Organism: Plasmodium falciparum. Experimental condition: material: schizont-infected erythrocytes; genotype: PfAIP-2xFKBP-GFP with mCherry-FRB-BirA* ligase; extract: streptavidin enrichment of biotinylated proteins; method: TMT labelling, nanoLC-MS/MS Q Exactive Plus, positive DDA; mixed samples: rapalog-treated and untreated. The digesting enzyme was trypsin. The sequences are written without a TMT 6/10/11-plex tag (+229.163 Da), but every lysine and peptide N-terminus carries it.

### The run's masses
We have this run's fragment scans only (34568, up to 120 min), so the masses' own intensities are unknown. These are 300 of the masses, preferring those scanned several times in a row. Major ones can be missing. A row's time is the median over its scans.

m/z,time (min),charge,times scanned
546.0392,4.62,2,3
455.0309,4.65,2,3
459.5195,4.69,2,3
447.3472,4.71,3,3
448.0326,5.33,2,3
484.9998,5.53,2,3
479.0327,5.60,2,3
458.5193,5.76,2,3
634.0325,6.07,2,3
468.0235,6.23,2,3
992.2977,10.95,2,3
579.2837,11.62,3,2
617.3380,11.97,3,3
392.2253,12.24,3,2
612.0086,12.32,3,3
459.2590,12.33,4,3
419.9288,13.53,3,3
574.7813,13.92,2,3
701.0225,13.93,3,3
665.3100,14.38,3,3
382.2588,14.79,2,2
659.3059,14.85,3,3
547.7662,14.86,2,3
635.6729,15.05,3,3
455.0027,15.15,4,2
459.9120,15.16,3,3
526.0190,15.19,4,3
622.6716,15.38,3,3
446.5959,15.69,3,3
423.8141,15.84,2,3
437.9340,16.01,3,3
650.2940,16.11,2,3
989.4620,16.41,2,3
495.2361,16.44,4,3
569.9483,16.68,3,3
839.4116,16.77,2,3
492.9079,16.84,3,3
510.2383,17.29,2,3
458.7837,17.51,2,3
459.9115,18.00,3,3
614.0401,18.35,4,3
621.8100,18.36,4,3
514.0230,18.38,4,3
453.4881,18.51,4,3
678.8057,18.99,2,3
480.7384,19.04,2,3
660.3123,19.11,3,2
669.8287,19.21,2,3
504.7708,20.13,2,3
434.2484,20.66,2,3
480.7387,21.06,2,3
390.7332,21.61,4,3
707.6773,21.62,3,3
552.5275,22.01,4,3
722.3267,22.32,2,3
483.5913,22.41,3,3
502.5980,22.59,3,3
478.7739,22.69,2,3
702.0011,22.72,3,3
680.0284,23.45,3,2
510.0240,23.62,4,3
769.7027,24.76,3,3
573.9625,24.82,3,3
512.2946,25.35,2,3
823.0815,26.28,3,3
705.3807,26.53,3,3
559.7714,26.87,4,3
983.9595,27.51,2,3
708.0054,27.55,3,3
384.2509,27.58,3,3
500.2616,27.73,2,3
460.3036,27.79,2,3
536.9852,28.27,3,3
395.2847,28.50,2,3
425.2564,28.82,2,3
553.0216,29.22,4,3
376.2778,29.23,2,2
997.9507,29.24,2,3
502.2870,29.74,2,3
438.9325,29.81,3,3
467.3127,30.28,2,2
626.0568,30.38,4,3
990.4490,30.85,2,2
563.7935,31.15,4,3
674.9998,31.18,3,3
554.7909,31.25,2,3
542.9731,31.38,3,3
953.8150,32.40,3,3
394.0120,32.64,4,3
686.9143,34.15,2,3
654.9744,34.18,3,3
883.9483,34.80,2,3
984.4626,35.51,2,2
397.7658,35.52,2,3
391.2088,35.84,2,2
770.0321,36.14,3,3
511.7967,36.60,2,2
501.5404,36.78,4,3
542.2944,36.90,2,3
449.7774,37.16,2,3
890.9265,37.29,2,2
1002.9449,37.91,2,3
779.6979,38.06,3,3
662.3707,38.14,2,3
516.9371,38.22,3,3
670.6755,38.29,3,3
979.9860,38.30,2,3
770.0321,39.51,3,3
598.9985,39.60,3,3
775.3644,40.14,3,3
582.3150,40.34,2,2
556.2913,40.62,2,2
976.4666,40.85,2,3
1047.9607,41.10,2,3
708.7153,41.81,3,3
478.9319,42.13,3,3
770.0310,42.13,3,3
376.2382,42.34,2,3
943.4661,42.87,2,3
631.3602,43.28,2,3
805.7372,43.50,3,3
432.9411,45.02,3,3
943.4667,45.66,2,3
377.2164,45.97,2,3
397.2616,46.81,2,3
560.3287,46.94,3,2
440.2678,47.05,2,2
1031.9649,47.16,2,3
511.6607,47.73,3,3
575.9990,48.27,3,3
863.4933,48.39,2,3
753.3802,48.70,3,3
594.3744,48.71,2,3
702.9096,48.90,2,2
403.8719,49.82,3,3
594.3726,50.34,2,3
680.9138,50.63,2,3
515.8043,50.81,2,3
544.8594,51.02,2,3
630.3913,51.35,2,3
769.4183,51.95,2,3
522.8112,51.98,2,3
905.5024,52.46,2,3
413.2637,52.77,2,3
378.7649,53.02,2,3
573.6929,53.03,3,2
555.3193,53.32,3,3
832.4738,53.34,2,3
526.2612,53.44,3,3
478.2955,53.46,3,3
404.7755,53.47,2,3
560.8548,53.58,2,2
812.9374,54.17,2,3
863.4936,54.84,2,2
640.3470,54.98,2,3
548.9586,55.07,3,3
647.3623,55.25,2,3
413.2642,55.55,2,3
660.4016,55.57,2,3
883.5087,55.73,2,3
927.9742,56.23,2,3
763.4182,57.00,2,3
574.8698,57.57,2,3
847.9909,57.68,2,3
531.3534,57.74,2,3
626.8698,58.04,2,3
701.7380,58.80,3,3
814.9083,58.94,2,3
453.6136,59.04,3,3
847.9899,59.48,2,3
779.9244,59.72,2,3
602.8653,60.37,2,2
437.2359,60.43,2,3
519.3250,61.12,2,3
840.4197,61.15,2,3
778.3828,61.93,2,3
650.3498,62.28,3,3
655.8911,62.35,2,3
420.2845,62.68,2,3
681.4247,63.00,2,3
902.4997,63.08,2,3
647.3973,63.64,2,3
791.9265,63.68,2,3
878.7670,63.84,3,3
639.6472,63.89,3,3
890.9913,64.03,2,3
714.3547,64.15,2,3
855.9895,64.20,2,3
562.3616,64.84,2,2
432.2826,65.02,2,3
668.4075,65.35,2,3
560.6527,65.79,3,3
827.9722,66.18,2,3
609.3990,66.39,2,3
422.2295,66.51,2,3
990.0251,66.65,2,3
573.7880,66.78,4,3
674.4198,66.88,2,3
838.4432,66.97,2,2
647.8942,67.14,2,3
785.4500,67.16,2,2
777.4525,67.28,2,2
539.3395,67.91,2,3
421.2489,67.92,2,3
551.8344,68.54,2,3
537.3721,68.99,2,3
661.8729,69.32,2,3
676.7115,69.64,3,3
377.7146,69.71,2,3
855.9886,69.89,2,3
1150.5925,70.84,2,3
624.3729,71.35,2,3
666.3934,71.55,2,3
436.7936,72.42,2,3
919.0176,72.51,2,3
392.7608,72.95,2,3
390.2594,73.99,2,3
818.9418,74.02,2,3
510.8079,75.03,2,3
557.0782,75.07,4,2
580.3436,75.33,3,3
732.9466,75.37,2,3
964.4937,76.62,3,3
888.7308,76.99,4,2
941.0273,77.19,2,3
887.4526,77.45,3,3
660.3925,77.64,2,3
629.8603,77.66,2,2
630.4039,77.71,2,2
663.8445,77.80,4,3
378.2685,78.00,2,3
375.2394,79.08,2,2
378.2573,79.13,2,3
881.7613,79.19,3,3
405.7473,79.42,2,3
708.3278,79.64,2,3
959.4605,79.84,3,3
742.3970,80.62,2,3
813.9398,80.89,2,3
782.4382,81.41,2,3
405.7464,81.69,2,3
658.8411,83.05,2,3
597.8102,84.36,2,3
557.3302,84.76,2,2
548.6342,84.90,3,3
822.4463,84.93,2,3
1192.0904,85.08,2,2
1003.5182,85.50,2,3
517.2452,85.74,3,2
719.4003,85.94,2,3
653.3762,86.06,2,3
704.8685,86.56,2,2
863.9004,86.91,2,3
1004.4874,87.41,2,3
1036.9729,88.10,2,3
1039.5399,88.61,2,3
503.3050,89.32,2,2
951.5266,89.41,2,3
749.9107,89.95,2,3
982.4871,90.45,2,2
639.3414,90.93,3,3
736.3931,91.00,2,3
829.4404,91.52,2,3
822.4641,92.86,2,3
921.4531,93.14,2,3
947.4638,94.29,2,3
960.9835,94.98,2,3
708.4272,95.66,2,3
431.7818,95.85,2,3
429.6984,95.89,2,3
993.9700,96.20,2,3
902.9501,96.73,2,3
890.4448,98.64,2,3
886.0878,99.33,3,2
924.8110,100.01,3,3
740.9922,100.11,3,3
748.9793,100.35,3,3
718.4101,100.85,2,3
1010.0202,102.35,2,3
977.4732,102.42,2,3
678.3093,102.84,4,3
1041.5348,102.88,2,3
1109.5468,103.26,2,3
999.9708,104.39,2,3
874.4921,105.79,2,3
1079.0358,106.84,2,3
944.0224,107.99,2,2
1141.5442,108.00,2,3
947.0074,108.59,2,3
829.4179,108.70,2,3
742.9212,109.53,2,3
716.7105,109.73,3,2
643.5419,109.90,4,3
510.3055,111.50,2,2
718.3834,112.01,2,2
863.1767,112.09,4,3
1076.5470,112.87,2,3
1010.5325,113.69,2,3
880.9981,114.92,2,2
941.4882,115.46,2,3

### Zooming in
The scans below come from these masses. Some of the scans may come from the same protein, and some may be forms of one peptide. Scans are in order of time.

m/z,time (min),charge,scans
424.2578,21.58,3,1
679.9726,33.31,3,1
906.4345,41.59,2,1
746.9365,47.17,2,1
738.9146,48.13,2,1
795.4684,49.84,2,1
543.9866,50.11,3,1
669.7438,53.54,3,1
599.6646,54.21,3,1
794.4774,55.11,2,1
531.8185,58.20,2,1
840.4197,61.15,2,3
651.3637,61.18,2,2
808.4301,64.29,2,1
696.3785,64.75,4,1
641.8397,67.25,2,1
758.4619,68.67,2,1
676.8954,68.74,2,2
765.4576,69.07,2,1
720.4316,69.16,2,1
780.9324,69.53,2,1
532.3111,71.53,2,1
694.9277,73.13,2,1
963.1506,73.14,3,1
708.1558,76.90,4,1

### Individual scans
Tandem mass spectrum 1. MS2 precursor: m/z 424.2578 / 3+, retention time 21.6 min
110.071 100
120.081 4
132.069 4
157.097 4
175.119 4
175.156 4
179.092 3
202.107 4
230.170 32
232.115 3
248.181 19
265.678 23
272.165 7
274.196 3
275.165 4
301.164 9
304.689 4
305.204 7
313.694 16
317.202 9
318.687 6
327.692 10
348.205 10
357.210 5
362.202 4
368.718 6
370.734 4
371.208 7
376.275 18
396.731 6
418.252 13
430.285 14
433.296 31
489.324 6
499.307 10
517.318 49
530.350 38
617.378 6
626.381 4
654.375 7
Top hit: SLSHSPGK
Estimated confidence: 99%
Also possible: none
Peak labels: 376.275 = y(1) | 433.296 = y(2) | 530.350 = y(3) | 265.678 = y(3)^2 | 617.378 = y(4) | 317.202 = b(1) | 430.285 = b(2) | 517.318 = b(3) | 654.375 = b(4) | 327.692 = b(4)^2 | 371.208 = b(5)^2 | 368.718 = y(5)-H2O^2 | 499.307 = b(3)-H2O | 318.687 = b(4)-H2O^2 | 362.202 = b(5)-H2O^2 | 489.324 = a(3) | 626.381 = a(4) | 418.252 = precursor-H2O^3 | 110.071 = immonium H | 230.170 = cleaved tag

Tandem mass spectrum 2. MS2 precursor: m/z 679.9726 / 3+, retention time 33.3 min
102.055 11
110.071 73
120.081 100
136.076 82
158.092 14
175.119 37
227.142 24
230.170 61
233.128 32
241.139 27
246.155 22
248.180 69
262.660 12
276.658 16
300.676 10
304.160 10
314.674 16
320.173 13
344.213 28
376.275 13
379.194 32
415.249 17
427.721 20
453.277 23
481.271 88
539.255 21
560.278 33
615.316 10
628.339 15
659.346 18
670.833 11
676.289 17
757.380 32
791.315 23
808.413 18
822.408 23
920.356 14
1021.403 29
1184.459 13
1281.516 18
Top hit: NHFEPYTEDENEER
Estimated confidence: 99%
Also possible: none
Protein: Cytochrome c1, putative (PF3D7_1462700, Q8I6U9)
Peak labels: 175.119 = y(1) | 304.160 = y(2) | 676.289 = y(5) | 791.315 = y(6) | 920.356 = y(7) | 1021.403 = y(8) | 1184.459 = y(9) | 1281.516 = y(10) | 344.213 = b(1) | 481.271 = b(2) | 241.139 = b(2)^2 | 628.339 = b(3) | 314.674 = b(3)^2 | 757.380 = b(4) | 379.194 = b(4)^2 | 427.721 = b(5)^2 | 158.092 = y(1)-NH3 | 453.277 = a(2) | 102.055 = immonium E | 110.071 = immonium H | 120.081 = immonium F | 136.076 = immonium Y | 230.170 = cleaved tag

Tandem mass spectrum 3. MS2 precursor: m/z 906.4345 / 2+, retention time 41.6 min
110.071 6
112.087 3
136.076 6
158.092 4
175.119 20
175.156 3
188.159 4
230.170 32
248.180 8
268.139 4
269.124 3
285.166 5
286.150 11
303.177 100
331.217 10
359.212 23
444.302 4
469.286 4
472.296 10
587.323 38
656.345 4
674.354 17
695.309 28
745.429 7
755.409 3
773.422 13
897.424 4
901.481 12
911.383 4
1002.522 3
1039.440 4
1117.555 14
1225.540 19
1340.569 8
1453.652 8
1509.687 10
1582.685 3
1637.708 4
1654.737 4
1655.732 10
Top hit: ELDSVQTDNYDQR
Estimated confidence: 99%
Also possible: none
Protein: Hsp60 (Q27723)
Peak labels: 175.119 = y(1) | 303.177 = y(2) | 695.309 = y(5) | 911.383 = y(7) | 1039.440 = y(8) | 1225.540 = y(10) | 1340.569 = y(11) | 1453.652 = y(12) | 359.212 = b(1) | 472.296 = b(2) | 587.323 = b(3) | 674.354 = b(4) | 773.422 = b(5) | 901.481 = b(6) | 1002.522 = b(7) | 1117.555 = b(8) | 1509.687 = b(11) | 158.092 = y(1)-NH3 | 285.166 = y(2)-H2O | 286.150 = y(2)-NH3 | 656.345 = b(4)-H2O | 755.409 = b(5)-H2O | 331.217 = a(1) | 444.302 = a(2) | 745.429 = a(5) | 897.424 = precursor-H2O^2 | 112.087 = immonium R-NH3 | 136.076 = immonium Y | 230.170 = cleaved tag

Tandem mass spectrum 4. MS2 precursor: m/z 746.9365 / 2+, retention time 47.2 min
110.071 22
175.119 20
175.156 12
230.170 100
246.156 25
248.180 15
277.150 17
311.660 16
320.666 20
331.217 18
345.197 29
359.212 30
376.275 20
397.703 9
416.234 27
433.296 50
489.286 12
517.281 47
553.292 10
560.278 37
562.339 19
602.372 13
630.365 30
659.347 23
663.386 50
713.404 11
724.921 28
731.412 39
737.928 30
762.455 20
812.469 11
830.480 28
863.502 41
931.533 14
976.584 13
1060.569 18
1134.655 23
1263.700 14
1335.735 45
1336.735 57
Top hit: EGTITVTEGK
Estimated confidence: 99%
Also possible: none
Protein: Hsp60 (Q27723)
Peak labels: 376.275 = y(1) | 433.296 = y(2) | 562.339 = y(3) | 663.386 = y(4) | 762.455 = y(5) | 863.502 = y(6) | 976.584 = y(7) | 1134.655 = y(9) | 359.212 = b(1) | 416.234 = b(2) | 517.281 = b(3) | 630.365 = b(4) | 731.412 = b(5) | 830.480 = b(6) | 931.533 = b(7) | 1060.569 = b(8) | 713.404 = b(5)-H2O | 812.469 = b(6)-H2O | 331.217 = a(1) | 489.286 = a(3) | 602.372 = a(4) | 737.928 = precursor-H2O^2 | 230.170 = cleaved tag

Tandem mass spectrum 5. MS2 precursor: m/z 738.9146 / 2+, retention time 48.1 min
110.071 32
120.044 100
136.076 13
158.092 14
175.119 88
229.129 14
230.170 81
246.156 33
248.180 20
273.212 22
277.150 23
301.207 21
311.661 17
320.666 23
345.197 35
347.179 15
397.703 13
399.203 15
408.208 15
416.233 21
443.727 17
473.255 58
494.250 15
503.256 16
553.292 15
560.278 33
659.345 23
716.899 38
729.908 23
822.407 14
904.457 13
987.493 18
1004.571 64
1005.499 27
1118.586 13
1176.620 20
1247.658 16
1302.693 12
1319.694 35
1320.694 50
Top hit: AGDGTTTATILAR
Estimated confidence: 99%
Also possible: none
Protein: Hsp60 (Q27723)
Peak labels: 175.119 = y(1) | 246.156 = y(2) | 1004.571 = y(10) | 1176.620 = y(12) | 301.207 = b(1) | 473.255 = b(3) | 904.457 = b(8) | 1005.499 = b(9) | 1118.586 = b(10) | 158.092 = y(1)-NH3 | 229.129 = y(2)-NH3 | 987.493 = b(9)-H2O | 273.212 = a(1) | 729.908 = precursor-H2O^2 | 230.170 = cleaved tag

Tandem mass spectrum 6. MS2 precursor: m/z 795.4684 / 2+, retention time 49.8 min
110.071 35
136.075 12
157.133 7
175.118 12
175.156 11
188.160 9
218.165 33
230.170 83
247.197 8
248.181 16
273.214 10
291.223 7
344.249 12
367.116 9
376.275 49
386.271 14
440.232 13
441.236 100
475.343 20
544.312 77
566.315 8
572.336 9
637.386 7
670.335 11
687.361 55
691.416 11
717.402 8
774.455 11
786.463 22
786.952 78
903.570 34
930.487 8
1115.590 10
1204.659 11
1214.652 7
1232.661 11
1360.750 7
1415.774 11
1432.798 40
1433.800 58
Top hit: RGEDIVSEVK
Estimated confidence: 99%
Also possible: none
Protein: HSP40, subfamily A (PF3D7_1437900, Q8IL88)
Peak labels: 376.275 = y(1) | 475.343 = y(2) | 691.416 = y(4) | 903.570 = y(6) | 1204.659 = y(9) | 386.271 = b(1) | 572.336 = b(3) | 687.361 = b(4) | 1115.590 = b(8) | 1214.652 = b(9) | 670.335 = b(4)-NH3 | 786.463 = precursor-H2O^2 | 786.952 = precursor-NH3^2 | 230.170 = cleaved tag

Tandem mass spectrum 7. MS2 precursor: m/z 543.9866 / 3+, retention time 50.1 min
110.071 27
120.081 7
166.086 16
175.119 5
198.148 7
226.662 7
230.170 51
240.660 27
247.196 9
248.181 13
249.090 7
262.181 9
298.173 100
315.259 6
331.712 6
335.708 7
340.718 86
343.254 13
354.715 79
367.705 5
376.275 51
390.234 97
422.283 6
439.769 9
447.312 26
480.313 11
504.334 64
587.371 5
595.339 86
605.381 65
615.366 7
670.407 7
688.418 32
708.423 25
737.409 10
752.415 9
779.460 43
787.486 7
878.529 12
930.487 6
Top hit: IHDIAVM[Oxidation]TGAK
Estimated confidence: 99%
Also possible: none
Protein: Hsp60 (Q27723)
Peak labels: 376.275 = y(1) | 447.312 = y(2) | 504.334 = y(3) | 605.381 = y(4) | 752.415 = y(5) | 343.254 = b(1) | 480.313 = b(2) | 240.660 = b(2)^2 | 595.339 = b(3) | 298.173 = b(3)^2 | 708.423 = b(4) | 354.715 = b(4)^2 | 779.460 = b(5) | 390.234 = b(5)^2 | 878.529 = b(6) | 439.769 = b(6)^2 | 587.371 = y(4)-H2O | 688.418 = y(5)-CH4SO | 367.705 = y(5)-H2O^2 | 787.486 = y(6)-CH4SO | 315.259 = a(1) | 249.090 = M[Oxidation]T internal | 110.071 = immonium H | 230.170 = cleaved tag

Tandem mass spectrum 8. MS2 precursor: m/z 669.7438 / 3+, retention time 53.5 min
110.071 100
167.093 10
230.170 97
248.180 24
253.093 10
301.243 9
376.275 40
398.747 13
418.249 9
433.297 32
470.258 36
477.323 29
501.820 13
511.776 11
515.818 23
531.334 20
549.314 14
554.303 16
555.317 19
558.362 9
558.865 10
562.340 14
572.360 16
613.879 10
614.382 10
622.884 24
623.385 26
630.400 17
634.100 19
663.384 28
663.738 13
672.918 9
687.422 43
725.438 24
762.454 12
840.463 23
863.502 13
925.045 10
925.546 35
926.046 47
Top hit: VGKEGTITVTEGK with an M+1 precursor
Estimated confidence: 99%
Also possible: none
Protein: Hsp60 (Q27723)
Peak labels: 376.275 = y(1) | 433.297 = y(2) | 562.340 = y(3) | 663.384 = y(4) | 762.454 = y(5) | 863.502 = y(6) | 515.818 = b(6)^2 | 572.360 = b(7)^2 | 622.884 = b(8)^2 | 613.879 = b(8)-H2O^2 | 301.243 = a(1) | 663.738 = precursor-NH3^3 | 230.170 = cleaved tag | 614.382 = b(8)-H2O^2+i | 623.385 = b(8)^2+i

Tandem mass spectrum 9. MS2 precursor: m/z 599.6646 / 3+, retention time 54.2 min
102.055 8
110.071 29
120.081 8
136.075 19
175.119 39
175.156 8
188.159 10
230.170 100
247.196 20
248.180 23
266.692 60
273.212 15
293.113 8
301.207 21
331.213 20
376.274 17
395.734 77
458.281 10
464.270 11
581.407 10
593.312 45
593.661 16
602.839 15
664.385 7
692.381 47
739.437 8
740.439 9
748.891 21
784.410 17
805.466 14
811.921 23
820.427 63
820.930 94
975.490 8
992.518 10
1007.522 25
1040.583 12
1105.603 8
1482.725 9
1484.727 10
Top hit: AYEVLSDEEKR
Estimated confidence: 99%
Also possible: none
Protein: HSP40, subfamily A (PF3D7_1437900, Q8IL88)
Peak labels: 175.119 = y(1) | 266.692 = y(2)^2 | 331.213 = y(3)^2 | 395.734 = y(4)^2 | 992.518 = y(6) | 1105.603 = y(7) | 602.839 = y(8)^2 | 748.891 = y(10)^2 | 301.207 = b(1) | 464.270 = b(2) | 593.312 = b(3) | 692.381 = b(4) | 805.466 = b(5) | 1007.522 = b(7) | 975.490 = y(6)-NH3 | 273.212 = a(1) | 664.385 = a(4) | 593.661 = precursor-H2O^3 | 293.113 = YE internal | 102.055 = immonium E | 136.075 = immonium Y | 230.170 = cleaved tag

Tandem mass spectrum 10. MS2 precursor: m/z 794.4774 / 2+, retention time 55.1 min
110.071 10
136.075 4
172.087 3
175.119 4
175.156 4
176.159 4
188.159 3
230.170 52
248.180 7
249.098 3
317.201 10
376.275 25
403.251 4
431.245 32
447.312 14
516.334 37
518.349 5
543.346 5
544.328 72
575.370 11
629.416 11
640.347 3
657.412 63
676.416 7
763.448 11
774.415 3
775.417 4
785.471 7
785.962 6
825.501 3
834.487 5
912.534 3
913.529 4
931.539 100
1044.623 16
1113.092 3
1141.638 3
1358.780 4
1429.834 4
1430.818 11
Top hit: SNIIPASTGAAK
Estimated confidence: 99%
Also possible: none
Protein: Glyceraldehyde-3-phosphate dehydrogenase (Q8T6B1)
Peak labels: 376.275 = y(1) | 447.312 = y(2) | 518.349 = y(3) | 575.370 = y(4) | 676.416 = y(5) | 763.448 = y(6) | 834.487 = y(7) | 931.539 = y(8) | 1044.623 = y(9) | 317.201 = b(1) | 431.245 = b(2) | 544.328 = b(3) | 657.412 = b(4) | 825.501 = b(6) | 912.534 = b(7) | 1141.638 = b(10) | 913.529 = y(8)-H2O | 403.251 = a(2) | 516.334 = a(3) | 629.416 = a(4) | 785.471 = precursor-H2O^2 | 785.962 = precursor-NH3^2 | 230.170 = cleaved tag

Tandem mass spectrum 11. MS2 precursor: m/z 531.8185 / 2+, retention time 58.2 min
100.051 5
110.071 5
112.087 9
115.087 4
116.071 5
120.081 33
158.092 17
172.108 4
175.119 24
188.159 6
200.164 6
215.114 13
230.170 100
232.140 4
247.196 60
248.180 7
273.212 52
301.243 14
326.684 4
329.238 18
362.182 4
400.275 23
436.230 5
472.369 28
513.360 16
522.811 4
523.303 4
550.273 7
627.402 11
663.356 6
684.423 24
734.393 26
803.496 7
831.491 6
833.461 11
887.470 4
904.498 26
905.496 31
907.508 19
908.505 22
Top hit: LGINGFGR
Estimated confidence: 99%
Also possible: none
Protein: Glyceraldehyde-3-phosphate dehydrogenase (Q8T6B1)
Peak labels: 175.119 = y(1) | 232.140 = y(2) | 436.230 = y(4) | 550.273 = y(5) | 663.356 = y(6) | 400.275 = b(2) | 513.360 = b(3) | 627.402 = b(4) | 684.423 = b(5) | 831.491 = b(6) | 158.092 = y(1)-NH3 | 215.114 = y(2)-NH3 | 362.182 = y(3)-NH3 | 803.496 = a(6) | 522.811 = precursor-H2O^2 | 523.303 = precursor-NH3^2 | 112.087 = immonium R-NH3 | 120.081 = immonium F | 230.170 = cleaved tag

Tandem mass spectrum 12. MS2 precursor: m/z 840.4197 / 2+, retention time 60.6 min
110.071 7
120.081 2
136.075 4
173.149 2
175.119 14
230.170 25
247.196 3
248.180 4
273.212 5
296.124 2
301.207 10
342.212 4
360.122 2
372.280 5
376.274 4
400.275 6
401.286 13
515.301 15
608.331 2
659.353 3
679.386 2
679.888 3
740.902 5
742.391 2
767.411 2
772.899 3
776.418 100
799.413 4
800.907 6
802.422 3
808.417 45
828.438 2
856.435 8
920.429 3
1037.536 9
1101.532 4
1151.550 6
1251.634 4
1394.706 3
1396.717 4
Top hit: AVDSGM[Oxidation]NPM[Oxidation]DLLR
Estimated confidence: 99%
Also possible: none
Protein: Hsp60 (Q27723)
Peak labels: 175.119 = y(1) | 401.286 = y(3) | 301.207 = b(1) | 400.275 = b(2) | 515.301 = b(3) | 659.353 = b(5) | 920.429 = b(7) | 742.391 = y(6)-H2O | 856.435 = y(7)-H2O | 1101.532 = y(10)-CH4SO | 273.212 = a(1) | 372.280 = a(2) | 808.417 = precursor-CH4SO^2 | 360.122 = PM[Oxidation]D internal | 230.170 = cleaved tag

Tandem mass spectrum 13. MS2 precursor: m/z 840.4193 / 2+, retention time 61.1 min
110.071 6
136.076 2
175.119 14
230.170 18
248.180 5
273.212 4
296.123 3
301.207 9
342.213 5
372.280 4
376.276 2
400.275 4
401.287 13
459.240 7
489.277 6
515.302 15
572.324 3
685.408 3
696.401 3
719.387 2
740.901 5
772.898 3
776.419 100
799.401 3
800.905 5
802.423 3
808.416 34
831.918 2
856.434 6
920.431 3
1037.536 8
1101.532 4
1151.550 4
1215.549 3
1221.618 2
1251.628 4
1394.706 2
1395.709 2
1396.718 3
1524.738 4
Same precursor as scan 12. The peaks in common include scan 12's b(1), b(2), b(3), b(7), y(1) and y(3).
Top hit: AVDSGM[Oxidation]NPM[Oxidation]DLLR
Estimated confidence: 98%
Also possible: none
Protein: Hsp60 (Q27723)
Peak labels: 175.119 = y(1) | 401.287 = y(3) | 301.207 = b(1) | 400.275 = b(2) | 515.302 = b(3) | 920.431 = b(7) | 696.401 = y(6)-CH4SO | 856.434 = y(7)-H2O | 1101.532 = y(10)-CH4SO | 1215.549 = b(10)-CH4SO | 273.212 = a(1) | 372.280 = a(2) | 808.416 = precursor-CH4SO^2 | 230.170 = cleaved tag

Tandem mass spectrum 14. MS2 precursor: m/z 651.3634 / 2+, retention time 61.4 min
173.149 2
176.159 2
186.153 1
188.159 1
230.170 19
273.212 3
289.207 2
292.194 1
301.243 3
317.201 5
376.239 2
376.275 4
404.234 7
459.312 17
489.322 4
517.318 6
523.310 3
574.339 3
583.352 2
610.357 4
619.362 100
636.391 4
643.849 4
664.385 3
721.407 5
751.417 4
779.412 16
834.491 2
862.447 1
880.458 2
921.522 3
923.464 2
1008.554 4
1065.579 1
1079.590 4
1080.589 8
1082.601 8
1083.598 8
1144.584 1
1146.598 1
Top hit: SSIFDM[Oxidation]K
Estimated confidence: 99%
Also possible: none
Protein: Glyceraldehyde-3-phosphate dehydrogenase (Q8T6B1)
Peak labels: 376.275 = y(1) | 523.310 = y(2) | 317.201 = b(1) | 404.234 = b(2) | 517.318 = b(3) | 664.385 = b(4) | 779.412 = b(5) | 459.312 = y(2)-CH4SO | 574.339 = y(3)-CH4SO | 721.407 = y(4)-CH4SO | 834.491 = y(5)-CH4SO | 921.522 = y(6)-CH4SO | 862.447 = b(6)-CH4SO | 289.207 = a(1) | 376.239 = a(2) | 489.322 = a(3) | 636.391 = a(4) | 751.417 = a(5) | 619.362 = precursor-CH4SO^2 | 230.170 = cleaved tag

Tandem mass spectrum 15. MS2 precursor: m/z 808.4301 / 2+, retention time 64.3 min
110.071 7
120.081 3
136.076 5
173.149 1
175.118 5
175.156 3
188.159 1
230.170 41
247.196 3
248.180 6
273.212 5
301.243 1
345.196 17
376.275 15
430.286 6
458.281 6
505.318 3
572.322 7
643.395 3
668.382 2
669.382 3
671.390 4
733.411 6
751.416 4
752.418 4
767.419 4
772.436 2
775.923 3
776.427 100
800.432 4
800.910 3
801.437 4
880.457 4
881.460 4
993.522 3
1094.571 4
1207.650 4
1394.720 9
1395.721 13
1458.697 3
Top hit: DINVEM[Oxidation]YEK with an M+1 precursor
Estimated confidence: 99%
Also possible: none
Protein: Threonylcarbamoyl-AMP synthase (PF3D7_1203500, Q8I610)
Peak labels: 376.275 = y(1) | 505.318 = y(2) | 668.382 = y(3) | 345.196 = b(1) | 458.281 = b(2) | 572.322 = b(3) | 671.390 = b(4) | 800.432 = b(5) | 751.416 = y(4)-CH4SO | 880.457 = y(5)-CH4SO | 430.286 = a(2) | 643.395 = a(4) | 772.436 = a(5) | 775.923 = precursor-CH4SO^2 | 136.076 = immonium Y | 230.170 = cleaved tag | 669.382 = y(3)+i | 752.418 = y(4)-CH4SO+i | 776.427 = precursor-CH4SO^2+i | 801.437 = b(5)+i | 881.460 = y(5)-CH4SO+i

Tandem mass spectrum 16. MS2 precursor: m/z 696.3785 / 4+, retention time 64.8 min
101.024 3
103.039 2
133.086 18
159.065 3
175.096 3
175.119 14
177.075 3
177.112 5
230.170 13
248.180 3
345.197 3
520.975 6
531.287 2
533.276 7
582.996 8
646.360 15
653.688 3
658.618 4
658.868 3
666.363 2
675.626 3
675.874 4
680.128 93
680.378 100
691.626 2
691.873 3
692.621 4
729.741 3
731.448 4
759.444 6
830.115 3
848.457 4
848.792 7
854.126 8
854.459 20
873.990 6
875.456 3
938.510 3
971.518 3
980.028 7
Top hit: DSTLIM[Oxidation]EGEGKKEEINER with an M+1 precursor
Estimated confidence: 99%
Also possible: none
Protein: Hsp60 (Q27723)
Peak labels: 175.119 = y(1) | 531.287 = y(4) | 520.975 = y(9)^3 | 873.990 = y(11)^2 | 582.996 = y(11)^3 | 938.510 = y(12)^2 | 345.197 = b(1) | 533.276 = b(3) | 646.360 = b(4) | 759.444 = b(5) | 971.518 = b(7)-CH4SO | 731.448 = a(5) | 680.128 = precursor-CH4SO^4 | 691.626 = precursor-H2O^4 | 691.873 = precursor-NH3^4 | 230.170 = cleaved tag | 680.378 = precursor-CH4SO^4+i

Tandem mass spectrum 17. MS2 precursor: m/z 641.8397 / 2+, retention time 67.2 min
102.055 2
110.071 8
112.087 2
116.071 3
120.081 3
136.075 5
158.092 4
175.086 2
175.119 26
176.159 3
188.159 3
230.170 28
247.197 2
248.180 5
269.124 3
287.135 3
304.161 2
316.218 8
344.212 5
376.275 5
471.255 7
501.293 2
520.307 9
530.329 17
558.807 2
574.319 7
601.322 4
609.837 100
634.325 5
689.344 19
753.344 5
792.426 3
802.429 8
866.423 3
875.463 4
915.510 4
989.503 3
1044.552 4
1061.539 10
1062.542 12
Top hit: NM[Oxidation]FDLIER
Estimated confidence: 99%
Also possible: none
Protein: Threonylcarbamoyl-AMP synthase (PF3D7_1203500, Q8I610)
Peak labels: 175.119 = y(1) | 304.161 = y(2) | 530.329 = y(4) | 792.426 = y(6) | 344.212 = b(1) | 753.344 = b(4) | 866.423 = b(5) | 158.092 = y(1)-NH3 | 287.135 = y(2)-NH3 | 875.463 = y(7)-CH4SO | 574.319 = b(3)-CH4SO | 689.344 = b(4)-CH4SO | 802.429 = b(5)-CH4SO | 915.510 = b(6)-CH4SO | 1044.552 = b(7)-CH4SO | 316.218 = a(1) | 609.837 = precursor-CH4SO^2 | 102.055 = immonium E | 112.087 = immonium R-NH3 | 120.081 = immonium F | 230.170 = cleaved tag

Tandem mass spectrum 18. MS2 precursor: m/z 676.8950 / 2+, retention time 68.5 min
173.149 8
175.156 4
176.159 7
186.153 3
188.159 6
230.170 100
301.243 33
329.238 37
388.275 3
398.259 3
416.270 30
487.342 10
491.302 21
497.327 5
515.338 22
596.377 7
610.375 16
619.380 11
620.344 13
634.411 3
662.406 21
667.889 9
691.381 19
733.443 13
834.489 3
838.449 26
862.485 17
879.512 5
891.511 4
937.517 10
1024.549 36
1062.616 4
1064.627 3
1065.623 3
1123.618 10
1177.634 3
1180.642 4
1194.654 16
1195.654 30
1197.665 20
Top hit: VSVFAEKD
Estimated confidence: 99%
Also possible: none
Protein: Glyceraldehyde-3-phosphate dehydrogenase (Q8T6B1)
Peak labels: 491.302 = y(2) | 620.344 = y(3) | 691.381 = y(4) | 838.449 = y(5) | 937.517 = y(6) | 1024.549 = y(7) | 329.238 = b(1) | 416.270 = b(2) | 515.338 = b(3) | 662.406 = b(4) | 733.443 = b(5) | 862.485 = b(6) | 610.375 = b(7)^2 | 398.259 = b(2)-H2O | 497.327 = b(3)-H2O | 301.243 = a(1) | 388.275 = a(2) | 487.342 = a(3) | 634.411 = a(4) | 834.489 = a(6) | 667.889 = precursor-H2O^2 | 230.170 = cleaved tag

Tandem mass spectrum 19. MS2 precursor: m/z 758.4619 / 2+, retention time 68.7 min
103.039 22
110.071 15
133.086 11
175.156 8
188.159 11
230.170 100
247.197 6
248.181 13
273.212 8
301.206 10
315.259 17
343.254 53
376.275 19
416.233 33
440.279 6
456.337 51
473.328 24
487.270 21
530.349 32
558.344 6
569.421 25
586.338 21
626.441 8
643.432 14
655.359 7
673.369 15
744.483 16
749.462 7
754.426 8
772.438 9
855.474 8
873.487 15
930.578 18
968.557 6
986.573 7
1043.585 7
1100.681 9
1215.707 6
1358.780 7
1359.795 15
Top hit: ADAVSVTLGPK
Estimated confidence: 99%
Also possible: none
Protein: Hsp60 (Q27723)
Peak labels: 376.275 = y(1) | 473.328 = y(2) | 530.349 = y(3) | 643.432 = y(4) | 744.483 = y(5) | 930.578 = y(7) | 1100.681 = y(9) | 1215.707 = y(10) | 301.206 = b(1) | 416.233 = b(2) | 487.270 = b(3) | 586.338 = b(4) | 673.369 = b(5) | 772.438 = b(6) | 873.487 = b(7) | 986.573 = b(8) | 1043.585 = b(9) | 655.359 = b(5)-H2O | 754.426 = b(6)-H2O | 855.474 = b(7)-H2O | 968.557 = b(8)-H2O | 273.212 = a(1) | 558.344 = a(4) | 230.170 = cleaved tag

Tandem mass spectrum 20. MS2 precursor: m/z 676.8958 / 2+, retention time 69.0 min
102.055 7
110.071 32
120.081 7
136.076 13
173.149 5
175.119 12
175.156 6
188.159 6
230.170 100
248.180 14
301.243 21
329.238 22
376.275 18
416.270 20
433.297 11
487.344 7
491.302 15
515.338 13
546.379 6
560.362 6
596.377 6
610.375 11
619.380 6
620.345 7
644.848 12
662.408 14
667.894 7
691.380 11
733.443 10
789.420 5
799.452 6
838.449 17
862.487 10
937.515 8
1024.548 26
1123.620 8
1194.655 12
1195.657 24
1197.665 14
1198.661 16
The same precursor as scan 18. Recurring here: that scan's b(6), b(7)^2, y(2), y(3), y(4), y(5), y(6) and y(7).
Top hit: VSVFAEKD
Estimated confidence: 99%
Also possible: none
Protein: Glyceraldehyde-3-phosphate dehydrogenase (Q8T6B1)
Peak labels: 491.302 = y(2) | 620.345 = y(3) | 691.380 = y(4) | 838.449 = y(5) | 937.515 = y(6) | 1024.548 = y(7) | 329.238 = b(1) | 416.270 = b(2) | 515.338 = b(3) | 662.408 = b(4) | 733.443 = b(5) | 862.487 = b(6) | 610.375 = b(7)^2 | 301.243 = a(1) | 487.344 = a(3) | 667.894 = precursor-H2O^2 | 102.055 = immonium E | 120.081 = immonium F | 230.170 = cleaved tag

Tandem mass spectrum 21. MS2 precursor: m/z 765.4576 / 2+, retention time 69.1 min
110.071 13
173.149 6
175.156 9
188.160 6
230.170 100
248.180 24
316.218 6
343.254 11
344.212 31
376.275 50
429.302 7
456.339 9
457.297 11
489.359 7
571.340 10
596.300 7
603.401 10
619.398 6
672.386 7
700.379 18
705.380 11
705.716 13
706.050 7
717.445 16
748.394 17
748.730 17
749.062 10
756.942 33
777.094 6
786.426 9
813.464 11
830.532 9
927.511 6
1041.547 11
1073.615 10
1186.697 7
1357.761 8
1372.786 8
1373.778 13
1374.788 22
Top hit: NLNEINNLK
Estimated confidence: 99%
Also possible: none
Protein: Repetitive organellar protein (ROPE, O96133)
Peak labels: 376.275 = y(1) | 489.359 = y(2) | 603.401 = y(3) | 717.445 = y(4) | 830.532 = y(5) | 1073.615 = y(7) | 1186.697 = y(8) | 344.212 = b(1) | 457.297 = b(2) | 571.340 = b(3) | 700.379 = b(4) | 813.464 = b(5) | 927.511 = b(6) | 1041.547 = b(7) | 316.218 = a(1) | 429.302 = a(2) | 672.386 = a(4) | 756.942 = precursor-NH3^2 | 230.170 = cleaved tag

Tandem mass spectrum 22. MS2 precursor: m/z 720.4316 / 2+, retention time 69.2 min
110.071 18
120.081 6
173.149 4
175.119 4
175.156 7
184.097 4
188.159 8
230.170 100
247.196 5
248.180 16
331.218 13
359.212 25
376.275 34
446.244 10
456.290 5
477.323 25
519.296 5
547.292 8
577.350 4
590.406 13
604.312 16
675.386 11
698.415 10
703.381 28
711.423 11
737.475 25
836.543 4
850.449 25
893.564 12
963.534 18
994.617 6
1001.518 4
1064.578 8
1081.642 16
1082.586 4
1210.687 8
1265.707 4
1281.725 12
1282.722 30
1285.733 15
Top hit: ESTGVFLTK
Estimated confidence: 99%
Also possible: none
Protein: Glyceraldehyde-3-phosphate dehydrogenase (Q8T6B1)
Peak labels: 376.275 = y(1) | 477.323 = y(2) | 590.406 = y(3) | 737.475 = y(4) | 836.543 = y(5) | 893.564 = y(6) | 994.617 = y(7) | 1081.642 = y(8) | 359.212 = b(1) | 446.244 = b(2) | 547.292 = b(3) | 604.312 = b(4) | 703.381 = b(5) | 850.449 = b(6) | 963.534 = b(7) | 1064.578 = b(8) | 331.218 = a(1) | 519.296 = a(3) | 675.386 = a(5) | 711.423 = precursor-H2O^2 | 120.081 = immonium F | 230.170 = cleaved tag

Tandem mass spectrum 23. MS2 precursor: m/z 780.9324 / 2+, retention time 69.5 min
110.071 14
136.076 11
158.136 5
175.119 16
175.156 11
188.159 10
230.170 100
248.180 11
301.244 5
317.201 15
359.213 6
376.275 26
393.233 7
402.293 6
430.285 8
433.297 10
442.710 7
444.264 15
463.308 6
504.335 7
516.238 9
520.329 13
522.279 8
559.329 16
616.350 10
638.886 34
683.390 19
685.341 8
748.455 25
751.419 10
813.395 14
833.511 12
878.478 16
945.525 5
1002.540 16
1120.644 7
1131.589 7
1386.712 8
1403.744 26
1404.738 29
Top hit: SIEGYVYGSK
Estimated confidence: 90%
Also possible: none
Protein: Small ribosomal subunit assembling AARP2 protein (PF3D7_0106700, Q8I275)
Peak labels: 376.275 = y(1) | 463.308 = y(2) | 520.329 = y(3) | 683.390 = y(4) | 945.525 = y(6) | 1002.540 = y(7) | 1131.589 = y(8) | 317.201 = b(1) | 430.285 = b(2) | 559.329 = b(3) | 616.350 = b(4) | 878.478 = b(6) | 402.293 = a(2) | 136.076 = immonium Y | 230.170 = cleaved tag

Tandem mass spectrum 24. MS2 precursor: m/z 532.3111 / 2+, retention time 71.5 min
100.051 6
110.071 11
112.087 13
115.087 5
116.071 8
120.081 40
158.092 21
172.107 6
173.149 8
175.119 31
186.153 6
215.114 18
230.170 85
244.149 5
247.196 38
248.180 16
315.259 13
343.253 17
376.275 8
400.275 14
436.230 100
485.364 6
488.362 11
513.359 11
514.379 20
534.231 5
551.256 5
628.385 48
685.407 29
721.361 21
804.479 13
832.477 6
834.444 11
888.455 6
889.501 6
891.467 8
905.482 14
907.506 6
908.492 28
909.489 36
Relative to scan 11, this peptide measures about 0.99 Da heavier. Shared peaks include that scan's b(2), b(3), y(1) and y(4). Moved by the same mass: that scan's b(4) to 628.385, b(5) to 685.407, b(6) to 832.477, y(5) to 551.256.
Top hit: LGIN[Deamidated]GFGR
Estimated confidence: 99%
Also possible: none
Protein: Glyceraldehyde-3-phosphate dehydrogenase (Q8T6B1)
Peak labels: 175.119 = y(1) | 436.230 = y(4) | 551.256 = y(5) | 721.361 = y(7) | 343.253 = b(1) | 400.275 = b(2) | 513.359 = b(3) | 628.385 = b(4) | 685.407 = b(5) | 832.477 = b(6) | 889.501 = b(7) | 158.092 = y(1)-NH3 | 215.114 = y(2)-NH3 | 534.231 = y(5)-NH3 | 315.259 = a(1) | 485.364 = a(3) | 804.479 = a(6) | 112.087 = immonium R-NH3 | 120.081 = immonium F | 230.170 = cleaved tag

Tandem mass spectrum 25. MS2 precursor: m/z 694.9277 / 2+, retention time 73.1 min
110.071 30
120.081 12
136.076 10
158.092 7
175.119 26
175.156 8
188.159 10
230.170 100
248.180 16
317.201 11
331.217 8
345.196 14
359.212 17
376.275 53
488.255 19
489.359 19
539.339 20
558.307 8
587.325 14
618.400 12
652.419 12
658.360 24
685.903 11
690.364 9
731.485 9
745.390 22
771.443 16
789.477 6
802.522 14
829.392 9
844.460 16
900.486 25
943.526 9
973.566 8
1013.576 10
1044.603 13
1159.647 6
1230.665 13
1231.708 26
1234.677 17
Top hit: EEVALEIK
Estimated confidence: 99%
Also possible: none
Protein: Glyceraldehyde-3-phosphate dehydrogenase (Q8T6B1)
Peak labels: 376.275 = y(1) | 489.359 = y(2) | 618.400 = y(3) | 731.485 = y(4) | 802.522 = y(5) | 359.212 = b(1) | 488.255 = b(2) | 587.325 = b(3) | 658.360 = b(4) | 771.443 = b(5) | 900.486 = b(6) | 1013.576 = b(7) | 331.217 = a(1) | 230.170 = cleaved tag

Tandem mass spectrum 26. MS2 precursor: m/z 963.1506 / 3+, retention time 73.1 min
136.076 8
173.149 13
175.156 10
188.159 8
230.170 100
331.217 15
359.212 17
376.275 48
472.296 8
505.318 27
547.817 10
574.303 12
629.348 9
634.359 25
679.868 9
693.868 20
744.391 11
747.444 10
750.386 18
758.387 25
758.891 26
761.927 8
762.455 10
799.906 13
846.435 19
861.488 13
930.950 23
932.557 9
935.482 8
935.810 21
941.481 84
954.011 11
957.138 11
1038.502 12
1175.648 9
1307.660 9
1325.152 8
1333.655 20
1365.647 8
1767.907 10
Top hit: TNEYKYEEM[Oxidation]FDTNIEEK with an M+1 precursor
Estimated confidence: 99%
Also possible: none
Protein: Repetitive organellar protein (ROPE, O96133)
Peak labels: 376.275 = y(1) | 505.318 = y(2) | 634.359 = y(3) | 747.444 = y(4) | 861.488 = y(5) | 331.217 = b(1) | 574.303 = b(3) | 547.817 = b(5)^2 | 629.348 = b(6)^2 | 693.868 = b(7)^2 | 758.387 = b(8)^2 | 1307.660 = y(9)-CH4SO | 941.481 = precursor-CH4SO^3 | 957.138 = precursor-NH3^3 | 136.076 = immonium Y | 230.170 = cleaved tag | 758.891 = b(8)^2+i

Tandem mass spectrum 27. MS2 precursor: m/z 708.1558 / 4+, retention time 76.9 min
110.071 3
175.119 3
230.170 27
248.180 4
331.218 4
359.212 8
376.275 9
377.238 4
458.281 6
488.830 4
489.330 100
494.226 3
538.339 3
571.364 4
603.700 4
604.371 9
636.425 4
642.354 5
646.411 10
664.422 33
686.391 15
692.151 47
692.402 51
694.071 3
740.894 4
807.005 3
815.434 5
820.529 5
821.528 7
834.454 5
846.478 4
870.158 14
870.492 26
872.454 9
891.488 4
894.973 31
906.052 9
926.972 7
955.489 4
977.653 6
Top hit: EVLDEGM[Oxidation]PTYKDPFKK
Estimated confidence: 99%
Also possible: none
Protein: HSP40, subfamily A (PF3D7_1437900, Q8IL88)
Peak labels: 376.275 = y(1) | 977.653 = y(4) | 489.330 = y(4)^2 | 807.005 = y(7)^2 | 538.339 = y(7)^3 | 906.052 = y(9)^2 | 604.371 = y(9)^3 | 359.212 = b(1) | 458.281 = b(2) | 571.364 = b(3) | 686.391 = b(4) | 815.434 = b(5) | 872.454 = b(6) | 926.972 = b(12)^2 | 955.489 = b(7)-CH4SO | 331.218 = a(1) | 692.151 = precursor-CH4SO^4 | 834.454 = PTYKD internal | 230.170 = cleaved tag | 692.402 = precursor-CH4SO^4+i

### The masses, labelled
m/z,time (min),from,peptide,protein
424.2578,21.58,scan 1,SLSHSPGK,-
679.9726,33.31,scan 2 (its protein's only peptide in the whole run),NHFEPYTEDENEER,"Cytochrome c1, putative (Q8I6U9) (rests on one peptide)"
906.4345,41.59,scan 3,ELDSVQTDNYDQR,Hsp60 (Q27723)
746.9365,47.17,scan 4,EGTITVTEGK,Hsp60 (Q27723)
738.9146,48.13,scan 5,AGDGTTTATILAR,Hsp60 (Q27723)
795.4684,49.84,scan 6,RGEDIVSEVK,"HSP40, subfamily A (Q8IL88)"
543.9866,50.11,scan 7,IHDIAVM[Oxidation]TGAK,Hsp60 (Q27723)
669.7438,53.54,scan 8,VGKEGTITVTEGK with an M+1 precursor,Hsp60 (Q27723)
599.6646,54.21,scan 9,AYEVLSDEEKR,"HSP40, subfamily A (Q8IL88)"
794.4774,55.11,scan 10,SNIIPASTGAAK,Glyceraldehyde-3-phosphate dehydrogenase (Q8T6B1)
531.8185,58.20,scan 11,LGINGFGR,Glyceraldehyde-3-phosphate dehydrogenase (Q8T6B1)
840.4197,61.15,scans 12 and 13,AVDSGM[Oxidation]NPM[Oxidation]DLLR,Hsp60 (Q27723)
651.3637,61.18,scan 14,SSIFDM[Oxidation]K,Glyceraldehyde-3-phosphate dehydrogenase (Q8T6B1)
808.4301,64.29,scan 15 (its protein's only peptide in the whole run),DINVEM[Oxidation]YEK with an M+1 precursor,Threonylcarbamoyl-AMP synthase (Q8I610) (rests on one peptide)
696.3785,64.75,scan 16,DSTLIM[Oxidation]EGEGKKEEINER with an M+1 precursor,Hsp60 (Q27723)
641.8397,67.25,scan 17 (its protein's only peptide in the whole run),NM[Oxidation]FDLIER,Threonylcarbamoyl-AMP synthase (Q8I610) (rests on one peptide)
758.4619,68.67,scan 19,ADAVSVTLGPK,Hsp60 (Q27723)
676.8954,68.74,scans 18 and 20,VSVFAEKD,Glyceraldehyde-3-phosphate dehydrogenase (Q8T6B1)
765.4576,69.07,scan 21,NLNEINNLK,ROPE
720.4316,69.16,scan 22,ESTGVFLTK,Glyceraldehyde-3-phosphate dehydrogenase (Q8T6B1)
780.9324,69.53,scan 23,SIEGYVYGSK,Small ribosomal subunit assembling AARP2 protein (Q8I275)
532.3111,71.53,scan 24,LGIN[Deamidated]GFGR,Glyceraldehyde-3-phosphate dehydrogenase (Q8T6B1)
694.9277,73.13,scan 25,EEVALEIK,Glyceraldehyde-3-phosphate dehydrogenase (Q8T6B1)
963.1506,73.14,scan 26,TNEYKYEEM[Oxidation]FDTNIEEK with an M+1 precursor,ROPE
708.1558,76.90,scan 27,EVLDEGM[Oxidation]PTYKDPFKK,"HSP40, subfamily A (Q8IL88)"

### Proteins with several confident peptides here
- Scans 3, 4, 5, 7, 8, 12, 13, 16 and 19: 8 peptides of Hsp60 (Q27723). These scans cover residues 53-63, 114-126, 135-147, 197-209, 315-325, 355-372 and 452-464 of its 577 residues.
- Scans 6, 9 and 27: 3 peptides of HSP40, subfamily A (PF3D7_1437900, Q8IL88). These scans cover residues 71-81, 118-127 and 316-331 of its 424 residues.
- Scans 10, 11, 14, 18, 20, 22, 24 and 25: 6 peptides of Glyceraldehyde-3-phosphate dehydrogenase (Q8T6B1). These scans cover residues 6-13, 74-81, 97-105, 207-218, 259-266 and 295-301 of its 337 residues.
- Scans 15 and 17: 2 peptides of Threonylcarbamoyl-AMP synthase (PF3D7_1203500, Q8I610). These scans cover residues 275-282 and 350-358 of its 556 residues.
- Scans 21 and 26: 2 peptides of Repetitive organellar protein (ROPE, O96133). These scans cover residues 1283-1291 and 1503-1519 of its 1979 residues.